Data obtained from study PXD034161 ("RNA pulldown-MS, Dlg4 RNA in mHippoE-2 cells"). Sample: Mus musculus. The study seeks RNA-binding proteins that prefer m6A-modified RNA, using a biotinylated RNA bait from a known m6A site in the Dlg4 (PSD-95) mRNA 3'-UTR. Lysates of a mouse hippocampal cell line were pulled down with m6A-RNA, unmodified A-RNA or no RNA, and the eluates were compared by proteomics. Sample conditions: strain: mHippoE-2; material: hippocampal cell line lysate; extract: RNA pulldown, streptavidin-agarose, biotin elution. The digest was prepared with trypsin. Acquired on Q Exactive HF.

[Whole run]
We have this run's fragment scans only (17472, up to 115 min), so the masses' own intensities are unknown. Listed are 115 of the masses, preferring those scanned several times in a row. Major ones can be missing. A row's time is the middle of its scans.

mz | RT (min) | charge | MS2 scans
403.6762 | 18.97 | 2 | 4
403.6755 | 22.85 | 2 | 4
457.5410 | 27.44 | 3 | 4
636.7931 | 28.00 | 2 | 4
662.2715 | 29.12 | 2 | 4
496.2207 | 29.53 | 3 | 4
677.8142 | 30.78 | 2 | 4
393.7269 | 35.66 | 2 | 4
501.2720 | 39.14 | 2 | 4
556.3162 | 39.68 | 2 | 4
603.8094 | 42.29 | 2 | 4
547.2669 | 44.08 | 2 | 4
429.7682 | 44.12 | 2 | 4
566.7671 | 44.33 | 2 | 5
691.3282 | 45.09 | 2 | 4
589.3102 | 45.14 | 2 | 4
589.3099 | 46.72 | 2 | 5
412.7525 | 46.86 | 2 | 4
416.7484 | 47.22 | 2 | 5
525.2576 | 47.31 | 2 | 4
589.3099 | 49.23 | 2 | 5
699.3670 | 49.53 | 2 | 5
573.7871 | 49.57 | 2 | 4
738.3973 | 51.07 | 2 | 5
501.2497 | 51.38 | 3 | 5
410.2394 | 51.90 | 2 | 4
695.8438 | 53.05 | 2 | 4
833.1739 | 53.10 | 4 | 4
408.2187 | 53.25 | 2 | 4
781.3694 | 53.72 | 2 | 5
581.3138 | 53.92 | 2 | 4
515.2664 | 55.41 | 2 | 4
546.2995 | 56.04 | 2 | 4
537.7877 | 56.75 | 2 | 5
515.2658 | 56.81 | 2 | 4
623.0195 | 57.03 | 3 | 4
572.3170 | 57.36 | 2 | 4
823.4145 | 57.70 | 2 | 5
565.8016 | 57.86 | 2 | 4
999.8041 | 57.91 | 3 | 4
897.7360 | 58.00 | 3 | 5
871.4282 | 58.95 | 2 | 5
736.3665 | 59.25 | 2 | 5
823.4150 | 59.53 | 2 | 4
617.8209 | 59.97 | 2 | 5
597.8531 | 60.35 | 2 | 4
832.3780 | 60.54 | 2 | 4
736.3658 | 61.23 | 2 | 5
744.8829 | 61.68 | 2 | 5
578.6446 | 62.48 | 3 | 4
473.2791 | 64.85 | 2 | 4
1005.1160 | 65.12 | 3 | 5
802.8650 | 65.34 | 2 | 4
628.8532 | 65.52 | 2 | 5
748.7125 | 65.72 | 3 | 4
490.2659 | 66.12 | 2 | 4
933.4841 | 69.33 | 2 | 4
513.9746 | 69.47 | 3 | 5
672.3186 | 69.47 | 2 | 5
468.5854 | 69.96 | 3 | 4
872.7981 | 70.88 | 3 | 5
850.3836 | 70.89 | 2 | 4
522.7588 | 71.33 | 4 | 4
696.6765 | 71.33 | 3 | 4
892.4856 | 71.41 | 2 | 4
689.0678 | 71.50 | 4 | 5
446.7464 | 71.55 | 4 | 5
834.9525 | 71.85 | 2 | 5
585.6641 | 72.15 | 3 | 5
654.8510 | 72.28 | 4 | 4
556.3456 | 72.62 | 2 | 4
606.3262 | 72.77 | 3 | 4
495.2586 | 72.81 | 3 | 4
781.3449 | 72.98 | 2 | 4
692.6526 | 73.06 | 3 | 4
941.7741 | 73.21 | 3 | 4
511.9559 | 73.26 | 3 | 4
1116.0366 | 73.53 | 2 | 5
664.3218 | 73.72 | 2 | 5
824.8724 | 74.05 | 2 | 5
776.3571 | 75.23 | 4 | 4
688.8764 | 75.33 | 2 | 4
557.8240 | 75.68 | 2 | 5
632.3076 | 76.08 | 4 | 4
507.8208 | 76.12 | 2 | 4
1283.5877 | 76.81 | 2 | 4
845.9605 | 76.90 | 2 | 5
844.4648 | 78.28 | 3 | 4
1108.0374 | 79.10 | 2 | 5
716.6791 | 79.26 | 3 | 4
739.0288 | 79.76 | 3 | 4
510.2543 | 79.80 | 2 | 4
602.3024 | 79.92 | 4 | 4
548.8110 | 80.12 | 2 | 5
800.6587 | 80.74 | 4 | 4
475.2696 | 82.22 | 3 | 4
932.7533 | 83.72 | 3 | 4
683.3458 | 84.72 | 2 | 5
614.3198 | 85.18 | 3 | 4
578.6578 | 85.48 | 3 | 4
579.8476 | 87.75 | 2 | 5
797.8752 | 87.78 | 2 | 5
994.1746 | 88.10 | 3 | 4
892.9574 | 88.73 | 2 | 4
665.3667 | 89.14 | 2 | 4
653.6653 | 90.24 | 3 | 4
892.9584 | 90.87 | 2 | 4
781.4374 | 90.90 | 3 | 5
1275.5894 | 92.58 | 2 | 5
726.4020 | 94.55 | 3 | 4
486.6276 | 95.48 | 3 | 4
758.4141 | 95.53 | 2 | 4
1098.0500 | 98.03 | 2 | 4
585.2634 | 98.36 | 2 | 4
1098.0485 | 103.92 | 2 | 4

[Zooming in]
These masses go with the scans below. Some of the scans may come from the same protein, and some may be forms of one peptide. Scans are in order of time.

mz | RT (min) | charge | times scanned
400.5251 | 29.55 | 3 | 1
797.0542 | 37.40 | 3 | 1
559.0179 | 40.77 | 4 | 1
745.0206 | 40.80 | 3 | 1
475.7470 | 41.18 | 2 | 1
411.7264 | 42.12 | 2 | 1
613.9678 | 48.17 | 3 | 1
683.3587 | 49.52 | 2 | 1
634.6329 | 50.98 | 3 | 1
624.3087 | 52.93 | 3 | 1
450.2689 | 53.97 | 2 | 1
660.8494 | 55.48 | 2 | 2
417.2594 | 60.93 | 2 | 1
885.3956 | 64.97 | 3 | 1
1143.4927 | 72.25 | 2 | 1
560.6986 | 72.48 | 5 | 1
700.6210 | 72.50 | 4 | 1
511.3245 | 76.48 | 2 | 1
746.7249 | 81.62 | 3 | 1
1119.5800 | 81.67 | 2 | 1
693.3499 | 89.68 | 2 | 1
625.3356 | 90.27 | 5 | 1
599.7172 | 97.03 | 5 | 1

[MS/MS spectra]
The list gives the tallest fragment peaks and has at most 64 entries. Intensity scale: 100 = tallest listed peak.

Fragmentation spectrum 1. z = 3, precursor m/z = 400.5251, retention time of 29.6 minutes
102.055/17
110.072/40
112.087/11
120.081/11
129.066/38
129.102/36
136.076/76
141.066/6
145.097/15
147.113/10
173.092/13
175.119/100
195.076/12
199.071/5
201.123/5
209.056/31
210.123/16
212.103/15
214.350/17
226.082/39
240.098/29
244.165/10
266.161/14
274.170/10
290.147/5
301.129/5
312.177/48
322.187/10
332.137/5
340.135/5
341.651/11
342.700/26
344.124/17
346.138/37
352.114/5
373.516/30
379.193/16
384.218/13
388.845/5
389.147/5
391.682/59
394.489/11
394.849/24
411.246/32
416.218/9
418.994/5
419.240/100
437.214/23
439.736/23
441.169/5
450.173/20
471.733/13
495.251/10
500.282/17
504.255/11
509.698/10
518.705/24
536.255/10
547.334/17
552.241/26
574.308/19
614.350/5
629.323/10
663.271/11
First choice: [Gln->pyro-Glu]-QQEM[Oxidation]HKPFR (0.99)
Interpreted peaks:
y1: 175.119
y2: 322.187
y3: 419.240
y3^2: 210.123
y4: 547.334
y4^2: 274.170
y5^2: 342.700
y6^2: 416.218
b2: 240.098
y6-CH4SO^2: 384.218
y7-H2O^2: 471.733
y8-NH3^2: 536.255
b3-NH3: 352.114
a2: 212.103
parent-CH4SO^3: 379.193
parent-NH3^3: 394.849
imm(E): 102.055
imm(H): 110.072
imm(R-NH3): 112.087
imm(F): 120.081

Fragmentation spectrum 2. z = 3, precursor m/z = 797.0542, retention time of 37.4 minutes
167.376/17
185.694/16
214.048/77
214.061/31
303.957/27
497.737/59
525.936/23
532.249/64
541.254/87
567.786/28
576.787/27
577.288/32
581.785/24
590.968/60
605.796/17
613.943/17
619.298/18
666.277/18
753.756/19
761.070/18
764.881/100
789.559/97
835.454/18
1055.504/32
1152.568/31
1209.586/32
First choice: RQLSHDQESVGPPSLDGQHSSK (0.60)
Interpreted peaks:
y10: 1055.504
y11: 1152.568
y11^2: 576.787
y12: 1209.586
b8^2: 497.737
b9^2: 541.254
b11^2: 619.298
y11-H2O^2: 567.786
b9-H2O^2: 532.249
b10-H2O^2: 581.785
y11^2 13C: 577.288

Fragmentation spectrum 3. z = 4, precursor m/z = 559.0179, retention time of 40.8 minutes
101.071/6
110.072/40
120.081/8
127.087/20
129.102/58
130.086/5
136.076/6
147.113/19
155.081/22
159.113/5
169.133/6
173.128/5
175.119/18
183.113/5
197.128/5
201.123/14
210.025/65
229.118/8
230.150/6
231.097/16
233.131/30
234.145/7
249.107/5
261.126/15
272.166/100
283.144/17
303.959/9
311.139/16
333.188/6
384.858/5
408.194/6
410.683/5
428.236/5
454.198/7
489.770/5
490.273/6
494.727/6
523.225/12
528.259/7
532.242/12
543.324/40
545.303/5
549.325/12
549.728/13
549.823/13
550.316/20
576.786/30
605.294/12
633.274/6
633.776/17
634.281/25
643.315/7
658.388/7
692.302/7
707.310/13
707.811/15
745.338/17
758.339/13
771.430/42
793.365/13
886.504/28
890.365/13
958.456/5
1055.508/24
First choice: QLSHDQESVGPPSLDGQHSSK (0.90)
Interpreted peaks:
y1: 147.113
y2: 234.145
y6: 643.315
y7: 758.339
y9: 958.456
y10: 1055.508
y10^2: 528.259
y11^2: 576.786
y11^3: 384.858
y12^2: 605.294
y1-H2O: 129.102
y1-NH3: 130.086
b6-NH3: 692.302
b7-H2O^2: 410.683
b8-H2O^2: 454.198
b10-H2O^2: 532.242
a1: 101.071
imm(H): 110.072

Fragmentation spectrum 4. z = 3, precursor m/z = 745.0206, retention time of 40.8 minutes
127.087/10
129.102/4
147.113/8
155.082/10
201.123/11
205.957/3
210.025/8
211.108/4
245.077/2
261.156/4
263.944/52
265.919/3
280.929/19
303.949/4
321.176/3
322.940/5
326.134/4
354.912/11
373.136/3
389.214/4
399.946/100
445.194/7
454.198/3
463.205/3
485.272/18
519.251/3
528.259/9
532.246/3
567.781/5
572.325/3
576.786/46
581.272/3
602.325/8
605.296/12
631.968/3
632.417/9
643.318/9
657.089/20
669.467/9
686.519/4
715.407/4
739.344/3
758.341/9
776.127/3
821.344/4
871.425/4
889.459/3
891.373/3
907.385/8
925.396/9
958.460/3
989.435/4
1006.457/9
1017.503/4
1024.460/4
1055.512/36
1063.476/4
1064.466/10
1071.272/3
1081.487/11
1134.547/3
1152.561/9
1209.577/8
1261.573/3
Same neutral mass as scan 3, at another charge and at about the same time. Recurring here: scan 3's y1, y6, y7, y9, y10, y10^2, y11^2 and y12^2.
First choice: QLSHDQESVGPPSLDGQHSSK (0.99)
Interpreted peaks:
y1: 147.113
y3: 321.176
y6: 643.318
y7: 758.341
y8: 871.425
y9: 958.460
y10: 1055.512
y10^2: 528.259
y11: 1152.561
y11^2: 576.786
y12: 1209.577
y12^2: 605.296
b5: 581.272
b8: 925.396
b8^2: 463.205
b9: 1024.460
b10: 1081.487
y1-H2O: 129.102
y10-H2O^2: 519.251
y11-H2O: 1134.547
y11-H2O^2: 567.781
b7-NH3: 821.344
b8-H2O: 907.385
b8-H2O^2: 454.198
b9-H2O: 1006.457
b10-H2O: 1063.476
b10-NH3: 1064.466
b10-H2O^2: 532.246
parent-NH3^3: 739.344
DQE internal: 373.136

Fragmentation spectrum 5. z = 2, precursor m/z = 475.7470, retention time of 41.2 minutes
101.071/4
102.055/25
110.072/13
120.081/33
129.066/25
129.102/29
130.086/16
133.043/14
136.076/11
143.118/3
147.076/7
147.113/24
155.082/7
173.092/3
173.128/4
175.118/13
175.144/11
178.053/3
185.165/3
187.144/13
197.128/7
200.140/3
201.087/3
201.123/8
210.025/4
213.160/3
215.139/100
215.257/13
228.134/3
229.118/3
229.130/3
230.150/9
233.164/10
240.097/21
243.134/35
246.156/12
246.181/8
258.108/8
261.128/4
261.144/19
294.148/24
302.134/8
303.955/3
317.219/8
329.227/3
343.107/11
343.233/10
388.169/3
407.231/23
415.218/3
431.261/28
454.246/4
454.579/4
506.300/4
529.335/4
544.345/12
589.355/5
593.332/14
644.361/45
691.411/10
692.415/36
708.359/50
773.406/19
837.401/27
First choice: LEDSVLM[Oxidation]K (0.99)
Interpreted peaks:
y1: 147.113
y2: 294.148
y3: 407.231
y4: 506.300
y5: 593.332
y6: 708.359
y7: 837.401
b2: 243.134
y1-H2O: 129.102
y1-NH3: 130.086
y2-CH4SO: 230.150
y3-CH4SO: 343.233
y5-CH4SO: 529.335
y6-CH4SO: 644.361
y7-CH4SO: 773.406
a2: 215.139
DSV internal: 302.134
DSVL internal: 415.218
imm(E): 102.055

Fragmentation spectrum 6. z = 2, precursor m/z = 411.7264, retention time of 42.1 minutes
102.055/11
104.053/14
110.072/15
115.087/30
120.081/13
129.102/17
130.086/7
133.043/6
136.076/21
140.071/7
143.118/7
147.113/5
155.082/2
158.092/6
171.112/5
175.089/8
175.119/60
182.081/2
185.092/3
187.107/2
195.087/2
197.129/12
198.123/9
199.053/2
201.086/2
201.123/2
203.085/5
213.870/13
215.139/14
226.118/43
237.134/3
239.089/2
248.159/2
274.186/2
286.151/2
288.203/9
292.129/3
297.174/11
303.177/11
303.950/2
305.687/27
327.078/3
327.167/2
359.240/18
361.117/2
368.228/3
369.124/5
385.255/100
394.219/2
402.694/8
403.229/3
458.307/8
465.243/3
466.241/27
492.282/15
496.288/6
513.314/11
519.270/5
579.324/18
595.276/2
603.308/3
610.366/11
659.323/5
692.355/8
First choice: [Gln->pyro-Glu]-QTPQPLR (0.99)
Interpreted peaks:
y1: 175.119
y2: 288.203
y3: 385.255
y4: 513.314
y5: 610.366
y5^2: 305.687
y1-NH3: 158.092
y3-NH3: 368.228
y4-NH3: 496.288
y5-NH3^2: 297.174
b3-H2O: 292.129
a2: 185.092
TPQ internal: 327.167

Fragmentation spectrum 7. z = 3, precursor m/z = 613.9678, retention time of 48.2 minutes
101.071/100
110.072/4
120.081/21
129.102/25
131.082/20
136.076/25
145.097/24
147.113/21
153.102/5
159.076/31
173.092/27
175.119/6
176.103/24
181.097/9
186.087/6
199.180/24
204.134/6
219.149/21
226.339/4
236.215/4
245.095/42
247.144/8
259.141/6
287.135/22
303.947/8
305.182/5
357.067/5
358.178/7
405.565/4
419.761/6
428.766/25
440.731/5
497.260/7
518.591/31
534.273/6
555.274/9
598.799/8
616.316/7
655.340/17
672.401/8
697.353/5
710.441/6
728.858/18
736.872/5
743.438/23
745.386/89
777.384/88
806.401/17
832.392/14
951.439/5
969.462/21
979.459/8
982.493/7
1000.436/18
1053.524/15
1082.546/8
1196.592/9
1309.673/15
First choice: TGQPM[Oxidation]INLYTDRETGK (0.99)
Interpreted peaks:
y1: 147.113
y2: 204.134
y3: 305.182
y7: 806.401
y8: 969.462
y9: 1082.546
y10: 1196.592
y10^2: 598.799
y11: 1309.673
y11^2: 655.340
y12^2: 728.858
y13^2: 777.384
y13^3: 518.591
b2: 159.076
b3: 287.135
y1-H2O: 129.102
y13-CH4SO^2: 745.386
a2: 131.082
a3: 259.141
PM[Oxidation]I internal: 358.178
imm(Q): 101.071
imm(Y): 136.076

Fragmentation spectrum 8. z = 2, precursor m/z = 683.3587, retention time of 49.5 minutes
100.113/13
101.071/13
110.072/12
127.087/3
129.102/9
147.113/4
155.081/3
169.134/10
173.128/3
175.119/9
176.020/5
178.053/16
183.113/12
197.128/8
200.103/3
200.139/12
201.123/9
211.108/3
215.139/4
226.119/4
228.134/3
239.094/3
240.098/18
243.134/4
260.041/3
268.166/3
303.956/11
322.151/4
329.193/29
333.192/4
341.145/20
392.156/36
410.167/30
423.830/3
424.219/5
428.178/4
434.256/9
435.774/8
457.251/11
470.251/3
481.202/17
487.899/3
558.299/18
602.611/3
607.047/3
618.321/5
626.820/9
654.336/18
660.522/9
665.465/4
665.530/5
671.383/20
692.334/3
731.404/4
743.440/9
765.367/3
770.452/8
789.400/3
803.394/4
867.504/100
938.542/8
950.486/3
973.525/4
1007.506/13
First choice: [Gln->pyro-Glu]-QQTSAPVLTQPGR (0.99)
Interpreted peaks:
y1: 175.119
y3: 329.193
y4: 457.251
y5: 558.299
y6: 671.383
y7: 770.452
y8: 867.504
y8^2: 434.256
y9: 938.542
b2: 240.098
b3: 341.145
b4: 428.178
b4-H2O: 410.167
b5-H2O: 481.202
PG-CO internal: 127.087
PG internal: 155.081
PV-CO internal: 169.134
PV internal: 197.128
LT internal: 215.139
QP internal: 226.119
APV internal: 268.166
imm(Q): 101.071

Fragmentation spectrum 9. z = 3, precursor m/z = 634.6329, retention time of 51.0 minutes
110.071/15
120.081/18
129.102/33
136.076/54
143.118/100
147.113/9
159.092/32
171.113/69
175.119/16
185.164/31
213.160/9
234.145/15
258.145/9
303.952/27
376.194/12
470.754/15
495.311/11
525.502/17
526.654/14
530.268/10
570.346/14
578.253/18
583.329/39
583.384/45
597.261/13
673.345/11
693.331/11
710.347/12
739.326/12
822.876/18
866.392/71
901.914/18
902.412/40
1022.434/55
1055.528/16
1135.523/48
First choice: VASGSDLHLTDIDSDSNR (0.99)
Interpreted peaks:
y1: 175.119
y3: 376.194
y5: 578.253
y9: 1022.434
y10: 1135.523
y12^2: 693.331
y15^2: 822.876
y16^2: 866.392
y17^2: 901.914
b2: 171.113
b3: 258.145
a2: 143.118
imm(H): 110.071

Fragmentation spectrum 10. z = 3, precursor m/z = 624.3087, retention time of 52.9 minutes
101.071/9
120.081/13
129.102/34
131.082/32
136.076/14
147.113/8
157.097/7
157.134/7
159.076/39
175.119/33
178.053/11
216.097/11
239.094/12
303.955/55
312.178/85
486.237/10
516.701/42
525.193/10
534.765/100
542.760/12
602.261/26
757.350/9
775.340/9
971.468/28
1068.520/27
First choice: SASQGALTSPPVSFNN[Deamidated]HR (0.85)
Interpreted peaks:
y1: 175.119
y2: 312.178
y8: 971.468
y8^2: 486.237
y9: 1068.520
y9^2: 534.765
b2: 159.076
a2: 131.082
SQ internal: 216.097
imm(Q): 101.071
imm(F): 120.081

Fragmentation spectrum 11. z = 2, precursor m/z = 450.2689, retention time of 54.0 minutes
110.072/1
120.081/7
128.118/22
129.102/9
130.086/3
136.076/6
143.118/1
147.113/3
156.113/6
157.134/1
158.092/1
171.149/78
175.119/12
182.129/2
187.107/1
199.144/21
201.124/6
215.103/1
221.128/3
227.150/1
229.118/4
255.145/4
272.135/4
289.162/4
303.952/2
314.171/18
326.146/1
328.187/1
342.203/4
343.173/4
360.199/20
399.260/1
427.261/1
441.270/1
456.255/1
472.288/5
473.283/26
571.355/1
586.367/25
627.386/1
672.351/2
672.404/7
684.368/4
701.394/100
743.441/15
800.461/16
First choice: VVDLLANR (0.99)
Interpreted peaks:
y1: 175.119
y2: 289.162
y3: 360.199
y4: 473.283
y5: 586.367
y6: 701.394
y7: 800.461
b2: 199.144
b3: 314.171
y1-NH3: 158.092
y2-NH3: 272.135
y3-NH3: 343.173
y4-NH3: 456.255
y6-NH3: 684.368
a2: 171.149
VD-CO internal: 187.107
DL-CO internal: 201.124
VD internal: 215.103
DL internal: 229.118
VDL internal: 328.187
DLL internal: 342.203
VDLL internal: 441.270

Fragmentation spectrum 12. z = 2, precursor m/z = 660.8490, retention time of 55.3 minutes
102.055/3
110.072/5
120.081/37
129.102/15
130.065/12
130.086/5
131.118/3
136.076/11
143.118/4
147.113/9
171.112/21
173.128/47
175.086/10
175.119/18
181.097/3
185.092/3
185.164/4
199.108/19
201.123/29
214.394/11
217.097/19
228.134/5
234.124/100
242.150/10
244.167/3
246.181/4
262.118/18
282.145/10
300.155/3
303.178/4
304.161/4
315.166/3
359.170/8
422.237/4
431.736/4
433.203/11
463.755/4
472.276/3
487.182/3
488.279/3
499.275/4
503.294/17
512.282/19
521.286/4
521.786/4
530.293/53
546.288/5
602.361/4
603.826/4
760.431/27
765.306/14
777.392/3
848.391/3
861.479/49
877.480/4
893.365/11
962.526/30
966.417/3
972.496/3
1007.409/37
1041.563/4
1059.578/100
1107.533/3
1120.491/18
First choice: NFPTTTGVSLQR (0.99)
Interpreted peaks:
y1: 175.119
y2: 303.178
y4: 503.294
y5: 602.361
y7: 760.431
y8: 861.479
y9: 962.526
y10: 1059.578
y10^2: 530.293
y11^2: 603.826
b2: 262.118
b3: 359.170
y8-H2O^2: 422.237
y10-H2O: 1041.563
y10-H2O^2: 521.286
a2: 234.124
PT-CO internal: 171.112
SL-CO internal: 173.128
PT-H2O internal: 181.097
PT internal: 199.108
SL internal: 201.123
LQ internal: 242.150
PTT-H2O internal: 282.145
PTT internal: 300.155
imm(F): 120.081
y10-H2O^2 13C: 521.786

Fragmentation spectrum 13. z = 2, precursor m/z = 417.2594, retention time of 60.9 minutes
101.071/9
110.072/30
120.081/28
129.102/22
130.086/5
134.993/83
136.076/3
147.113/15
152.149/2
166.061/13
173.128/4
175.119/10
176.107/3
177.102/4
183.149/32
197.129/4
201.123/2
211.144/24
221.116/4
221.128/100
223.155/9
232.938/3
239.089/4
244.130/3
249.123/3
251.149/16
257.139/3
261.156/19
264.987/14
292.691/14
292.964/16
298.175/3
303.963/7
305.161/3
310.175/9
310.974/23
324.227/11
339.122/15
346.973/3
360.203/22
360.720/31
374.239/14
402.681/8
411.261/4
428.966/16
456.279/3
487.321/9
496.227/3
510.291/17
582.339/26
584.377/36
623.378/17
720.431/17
First choice: LPLSLYK (0.99)
Interpreted peaks:
y1: 147.113
y2: 310.175
y4: 510.291
y5: 623.378
y6: 720.431
y6^2: 360.720
b2: 211.144
b3: 324.227
b4: 411.261
y1-H2O: 129.102
y1-NH3: 130.086
a2: 183.149
PLS internal: 298.175
imm(Y): 136.076

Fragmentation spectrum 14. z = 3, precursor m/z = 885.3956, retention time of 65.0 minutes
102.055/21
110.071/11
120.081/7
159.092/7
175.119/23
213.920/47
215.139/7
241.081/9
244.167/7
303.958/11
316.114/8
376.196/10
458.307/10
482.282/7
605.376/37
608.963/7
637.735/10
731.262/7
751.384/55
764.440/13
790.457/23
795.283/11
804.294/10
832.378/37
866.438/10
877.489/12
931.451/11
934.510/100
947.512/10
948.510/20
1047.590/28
First choice: QEDVEDHYEM[Oxidation]GEELGSGQFAIVR (0.90)
Interpreted peaks:
y1: 175.119
y4: 458.307
y5: 605.376
y7: 790.457
y8: 877.489
y9: 934.510
y10: 1047.590
b13^2: 804.294
b2-NH3: 241.081
b10-H2O^2: 637.735
b12-NH3^2: 731.262
b13-H2O^2: 795.283
GEE internal: 316.114
imm(E): 102.055
imm(H): 110.071
imm(F): 120.081

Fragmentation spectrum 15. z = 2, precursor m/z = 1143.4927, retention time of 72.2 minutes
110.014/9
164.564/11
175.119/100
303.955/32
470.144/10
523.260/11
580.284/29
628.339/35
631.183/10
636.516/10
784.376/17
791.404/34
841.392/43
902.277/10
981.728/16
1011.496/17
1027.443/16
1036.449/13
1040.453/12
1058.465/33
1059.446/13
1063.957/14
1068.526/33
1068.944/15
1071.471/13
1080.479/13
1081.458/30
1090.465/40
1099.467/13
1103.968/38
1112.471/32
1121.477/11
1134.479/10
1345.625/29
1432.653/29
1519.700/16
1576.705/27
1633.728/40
First choice: unknown

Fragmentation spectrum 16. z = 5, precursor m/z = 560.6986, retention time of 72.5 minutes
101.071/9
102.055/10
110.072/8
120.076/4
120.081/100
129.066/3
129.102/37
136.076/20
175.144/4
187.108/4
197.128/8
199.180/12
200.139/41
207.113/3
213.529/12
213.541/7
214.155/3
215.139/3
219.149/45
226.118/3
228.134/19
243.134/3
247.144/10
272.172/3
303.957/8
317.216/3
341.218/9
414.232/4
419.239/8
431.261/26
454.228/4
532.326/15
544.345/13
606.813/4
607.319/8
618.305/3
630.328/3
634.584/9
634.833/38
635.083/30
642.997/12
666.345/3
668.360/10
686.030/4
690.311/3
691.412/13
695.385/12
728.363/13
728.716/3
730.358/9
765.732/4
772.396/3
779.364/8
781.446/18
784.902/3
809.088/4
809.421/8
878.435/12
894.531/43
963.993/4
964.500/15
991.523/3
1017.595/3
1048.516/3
First choice: FVQLEGAKPLEKPQWESHYLFPR (0.90)
Interpreted peaks:
y2: 272.172
y3: 419.239
y4: 532.326
y5: 695.385
y8: 1048.516
y11^2: 730.358
y15^2: 963.993
y15^3: 642.997
y20^3: 809.088
b2: 247.144
b7-NH3: 728.363
a2: 219.149
imm(Q): 101.071
imm(E): 102.055
imm(H): 110.072
imm(F): 120.081
imm(Y): 136.076
y20^3 13C: 809.421
Probably mixed in: NILLTIGSYK/2 at m/z 561.33, with b2 228.134, b3 341.218, y4 454.228, y6 668.360, y7 781.446, y8 894.531

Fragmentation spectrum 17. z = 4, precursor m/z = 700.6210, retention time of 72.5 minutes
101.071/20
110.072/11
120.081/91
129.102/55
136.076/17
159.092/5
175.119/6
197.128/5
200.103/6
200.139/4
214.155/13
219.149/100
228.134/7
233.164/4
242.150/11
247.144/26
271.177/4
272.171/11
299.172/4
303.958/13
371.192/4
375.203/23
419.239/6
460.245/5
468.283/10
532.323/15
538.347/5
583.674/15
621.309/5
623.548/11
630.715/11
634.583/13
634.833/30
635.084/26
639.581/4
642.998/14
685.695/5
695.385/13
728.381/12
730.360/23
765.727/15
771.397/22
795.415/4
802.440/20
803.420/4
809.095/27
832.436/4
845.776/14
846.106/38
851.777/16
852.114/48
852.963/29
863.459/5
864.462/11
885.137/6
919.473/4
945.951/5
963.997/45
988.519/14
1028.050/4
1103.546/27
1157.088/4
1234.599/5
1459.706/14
The same neutral mass as scan 16, in a different charge state and at about the same time. Recurring here: scan 16's y2, y3, y4, y5, y11^2, y15^2, y15^3 and y20^3.
First choice: FVQLEGAKPLEKPQWESHYLFPR (0.99)
Interpreted peaks:
y1: 175.119
y2: 272.171
y3: 419.239
y4: 532.323
y5: 695.385
y6: 832.436
y7: 919.473
y7^2: 460.245
y9: 1234.599
y11: 1459.706
y11^2: 730.360
y15^2: 963.997
y15^3: 642.998
y16^2: 1028.050
y16^3: 685.695
y18^3: 728.381
y19^3: 771.397
y20^3: 809.095
y21^3: 851.777
b2: 247.144
b3: 375.203
a2: 219.149
AK internal: 200.139
QL-CO internal: 214.155
VQ internal: 228.134
QL internal: 242.150
QLE internal: 371.192
KPLE internal: 468.283
imm(Q): 101.071
imm(H): 110.072
imm(F): 120.081
imm(Y): 136.076
imm(W): 159.092

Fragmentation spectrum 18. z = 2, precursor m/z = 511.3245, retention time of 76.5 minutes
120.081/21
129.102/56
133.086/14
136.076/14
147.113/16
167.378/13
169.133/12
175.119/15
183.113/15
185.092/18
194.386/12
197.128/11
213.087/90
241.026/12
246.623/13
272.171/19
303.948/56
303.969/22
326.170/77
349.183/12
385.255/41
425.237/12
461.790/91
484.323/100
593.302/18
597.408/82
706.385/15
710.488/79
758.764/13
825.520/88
First choice: VPDLIVLPR (0.99)
Interpreted peaks:
y1: 175.119
y2: 272.171
y3: 385.255
y4: 484.323
y5: 597.408
y6: 710.488
y7: 825.520
y8^2: 461.790
b2: 197.128
b4: 425.237
a2: 169.133
PD-CO internal: 185.092
PD internal: 213.087
PDL internal: 326.170

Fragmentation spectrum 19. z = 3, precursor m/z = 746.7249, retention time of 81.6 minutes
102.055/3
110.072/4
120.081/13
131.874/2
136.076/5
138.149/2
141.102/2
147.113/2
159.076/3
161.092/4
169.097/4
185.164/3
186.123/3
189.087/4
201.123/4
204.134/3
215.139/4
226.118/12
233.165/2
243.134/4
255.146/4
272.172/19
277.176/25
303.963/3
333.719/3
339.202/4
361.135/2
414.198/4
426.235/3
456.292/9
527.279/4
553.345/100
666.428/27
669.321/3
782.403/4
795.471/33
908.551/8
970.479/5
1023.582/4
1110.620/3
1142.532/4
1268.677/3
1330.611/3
First choice: TSPQLSENLGTSDLELPAIPR (0.99)
Interpreted peaks:
y2: 272.172
y4: 456.292
y5: 553.345
y5^2: 277.176
y6: 666.428
y6^2: 333.719
y7: 795.471
y8: 908.551
y9: 1023.582
y10: 1110.620
y12: 1268.677
b2: 189.087
b4: 414.198
b5: 527.279
b9: 970.479
b13: 1330.611
y2-NH3: 255.146
a2: 161.092
PA-CO internal: 141.102
GT internal: 159.076
PA internal: 169.097
LS internal: 201.123
LE-CO internal: 215.139
PQ internal: 226.118
LE internal: 243.134
PQL internal: 339.202
GTSD internal: 361.135
SPQL internal: 426.235
PQLSEN internal: 669.321
imm(E): 102.055

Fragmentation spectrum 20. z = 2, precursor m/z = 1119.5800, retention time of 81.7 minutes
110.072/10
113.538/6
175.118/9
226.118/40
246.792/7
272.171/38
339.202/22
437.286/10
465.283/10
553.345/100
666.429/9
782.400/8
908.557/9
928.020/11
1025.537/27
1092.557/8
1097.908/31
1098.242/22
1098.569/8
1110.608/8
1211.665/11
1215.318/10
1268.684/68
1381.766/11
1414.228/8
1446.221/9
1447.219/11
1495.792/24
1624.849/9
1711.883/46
Same neutral mass as scan 19, in a different charge state and at about the same time. Shared peaks include scan 19's y2, y5, y6, y8, y10 and y12.
First choice: TSPQLSENLGTSDLELPAIPR (0.99)
Interpreted peaks:
y1: 175.118
y2: 272.171
y5: 553.345
y6: 666.429
y8: 908.557
y10: 1110.608
y11: 1211.665
y12: 1268.684
y13: 1381.766
y15: 1624.849
y16: 1711.883
y19^2: 1025.537
PQ internal: 226.118
PQL internal: 339.202

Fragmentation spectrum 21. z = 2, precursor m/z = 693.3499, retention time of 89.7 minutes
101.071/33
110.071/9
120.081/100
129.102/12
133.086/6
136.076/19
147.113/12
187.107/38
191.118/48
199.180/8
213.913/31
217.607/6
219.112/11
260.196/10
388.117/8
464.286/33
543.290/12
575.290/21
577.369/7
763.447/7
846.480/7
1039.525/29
First choice: AFQEM[Oxidation]WLGFLK (0.99)
Interpreted peaks:
y1: 147.113
y2: 260.196
y4: 464.286
y5: 577.369
y6: 763.447
y8: 1039.525
b2: 219.112
y1-H2O: 129.102
y7-CH4SO: 846.480
y9-H2O^2: 575.290
a2: 191.118
imm(Q): 101.071
imm(F): 120.081

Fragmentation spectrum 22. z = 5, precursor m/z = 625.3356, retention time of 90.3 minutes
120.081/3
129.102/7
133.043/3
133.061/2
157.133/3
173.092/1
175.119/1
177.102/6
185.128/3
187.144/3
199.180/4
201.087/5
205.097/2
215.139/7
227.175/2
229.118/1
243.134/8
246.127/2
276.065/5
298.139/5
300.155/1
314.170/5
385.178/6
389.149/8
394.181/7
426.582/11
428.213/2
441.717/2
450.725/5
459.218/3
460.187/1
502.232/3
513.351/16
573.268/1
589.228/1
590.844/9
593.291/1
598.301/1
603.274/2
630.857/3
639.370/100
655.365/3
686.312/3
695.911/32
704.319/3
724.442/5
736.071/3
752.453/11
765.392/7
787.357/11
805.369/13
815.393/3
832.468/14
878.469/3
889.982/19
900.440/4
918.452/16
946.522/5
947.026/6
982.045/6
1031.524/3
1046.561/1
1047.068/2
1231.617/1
First choice: KDGSASGTTLLEALDC[Carbamidomethyl]ILPPTRPTDKPLR (0.99)
Interpreted peaks:
y1: 175.119
y4: 513.351
y10^2: 590.844
y11^2: 639.370
y11^3: 426.582
y12^2: 695.911
y13^2: 752.453
y14^2: 832.468
y15^2: 889.982
y16^2: 946.522
y17^2: 982.045
y18^2: 1046.561
b5: 459.218
b7: 603.274
b8: 704.319
b9: 805.369
b10: 918.452
b13: 1231.617
y11-NH3^2: 630.857
b8-H2O: 686.312
b9-H2O: 787.357
b9-H2O^2: 394.181
b10-H2O: 900.440
b10-H2O^2: 450.725
AL-CO internal: 157.133
EA-CO internal: 173.092
AL internal: 185.128
TL-CO internal: 187.144
LL-CO internal: 199.180
EA internal: 201.087
TL internal: 215.139
LL internal: 227.175
LD internal: 229.118
LE internal: 243.134
DC[Carbamidomethyl] internal: 276.065
ALD internal: 300.155
LEA internal: 314.170
LDC[Carbamidomethyl] internal: 389.149
ALDC[Carbamidomethyl] internal: 460.187
LDC[Carbamidomethyl]I internal: 502.232
imm(C(cam)): 133.043
y16^2 13C: 947.026
y18^2 13C: 1047.068

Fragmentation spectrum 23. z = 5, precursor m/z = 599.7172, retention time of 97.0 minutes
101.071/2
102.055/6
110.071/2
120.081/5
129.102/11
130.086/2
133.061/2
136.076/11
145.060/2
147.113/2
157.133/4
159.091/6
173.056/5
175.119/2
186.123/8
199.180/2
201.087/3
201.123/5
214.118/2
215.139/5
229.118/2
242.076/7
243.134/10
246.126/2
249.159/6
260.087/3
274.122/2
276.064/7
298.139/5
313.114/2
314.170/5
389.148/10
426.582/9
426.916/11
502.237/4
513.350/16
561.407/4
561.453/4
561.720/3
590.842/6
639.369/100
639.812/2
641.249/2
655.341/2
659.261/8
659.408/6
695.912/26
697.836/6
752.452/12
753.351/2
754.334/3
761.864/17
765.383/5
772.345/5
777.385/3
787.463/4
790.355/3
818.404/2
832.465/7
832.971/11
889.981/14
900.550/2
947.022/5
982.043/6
Against scan 22, this peptide measures about 128.09 Da lighter. Recurring here: scan 22's y10^2, y11^2, y11^3, y12^2, y13^2, y14^2, y15^2 and y17^2. Shifted by that mass: that scan's b10 to 790.355 (b9 here).
First choice: DGSASGTTLLEALDC[Carbamidomethyl]ILPPTRPTDKPLR (0.90)
Interpreted peaks:
y1: 175.119
y4: 513.350
y10^2: 590.842
y11^2: 639.369
y11^3: 426.582
y12^2: 695.912
y13^2: 752.452
y14^2: 832.465
y15^2: 889.981
y17^2: 982.043
b2: 173.056
b3: 260.087
b9: 790.355
b3-H2O: 242.076
b4-H2O: 313.114
b8-H2O: 659.261
b9-H2O: 772.345
a2: 145.060
EA internal: 201.087
LD-CO internal: 201.123
TL internal: 215.139
LD internal: 229.118
LE internal: 243.134
C[Carbamidomethyl]I-CO internal: 246.126
C[Carbamidomethyl]I internal: 274.122
DC[Carbamidomethyl] internal: 276.064
LEA internal: 314.170
LDC[Carbamidomethyl] internal: 389.148
imm(E): 102.055
y11^3 13C: 426.916
y14^2 13C: 832.971

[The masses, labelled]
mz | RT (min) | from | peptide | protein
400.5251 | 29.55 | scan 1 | [Gln->pyro-Glu]-QQEM[Oxidation]HKPFR | Arhgap21
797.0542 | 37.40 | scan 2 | RQLSHDQESVGPPSLDGQHSSK (uncertain) | Arhgap21, if the peptide is right
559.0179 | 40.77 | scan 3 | QLSHDQESVGPPSLDGQHSSK | Arhgap21
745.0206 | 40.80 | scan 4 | QLSHDQESVGPPSLDGQHSSK | Arhgap21
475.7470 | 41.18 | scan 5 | LEDSVLM[Oxidation]K | Arhgap21
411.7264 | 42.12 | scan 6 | [Gln->pyro-Glu]-QTPQPLR | Arhgap21
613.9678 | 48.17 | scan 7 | TGQPM[Oxidation]INLYTDRETGK | Fus
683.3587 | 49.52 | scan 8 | [Gln->pyro-Glu]-QQTSAPVLTQPGR | Arhgap21
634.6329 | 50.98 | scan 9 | VASGSDLHLTDIDSDSNR | Myo18a
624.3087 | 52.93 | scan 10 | SASQGALTSPPVSFNN[Deamidated]HR | Arhgap21
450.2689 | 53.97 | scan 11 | VVDLLANR | Arhgap21
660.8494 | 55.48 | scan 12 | NFPTTTGVSLQR | Arhgap21
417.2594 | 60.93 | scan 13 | LPLSLYK | Noc4l
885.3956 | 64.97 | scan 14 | QEDVEDHYEM[Oxidation]GEELGSGQFAIVR | Dapk3
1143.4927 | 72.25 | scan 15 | unknown | -
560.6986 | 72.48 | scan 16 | FVQLEGAKPLEKPQWESHYLFPR | Noc4l
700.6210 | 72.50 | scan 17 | FVQLEGAKPLEKPQWESHYLFPR | Noc4l
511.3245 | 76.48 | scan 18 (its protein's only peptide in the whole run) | VPDLIVLPR | Cep95 (rests on one peptide)
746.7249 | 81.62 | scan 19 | TSPQLSENLGTSDLELPAIPR | Arhgap21
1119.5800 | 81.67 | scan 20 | TSPQLSENLGTSDLELPAIPR | Arhgap21
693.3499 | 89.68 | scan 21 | AFQEM[Oxidation]WLGFLK | Noc4l
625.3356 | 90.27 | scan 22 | KDGSASGTTLLEALDC[Carbamidomethyl]ILPPTRPTDKPLR | Eef1a1
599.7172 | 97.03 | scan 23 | DGSASGTTLLEALDC[Carbamidomethyl]ILPPTRPTDKPLR | Eef1a1

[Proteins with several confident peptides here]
- Scans 1, 3, 4, 5, 6, 8, 10, 11, 12, 19 and 20: 9 peptides of Rho GTPase-activating protein 21 (Arhgap21, Q6DFV3). These scans cover residues 226-238, 277-284, 458-465, 470-487, 541-549, 592-603, 686-706, 740-746 and 849-869 of its 1945 residues. Scan 2 may belong here too.
- Scans 13, 16, 17 and 21: 3 peptides of Nucleolar complex protein 4 homolog (Noc4l, Q8BHY2). These scans cover residues 125-147, 251-261 and 264-270 of its 516 residues.
- Scans 22 and 23: 2 peptides of Elongation factor 1-alpha 1 (Eef1a1, P10126). These scans cover residues 219-247 of its 462 residues.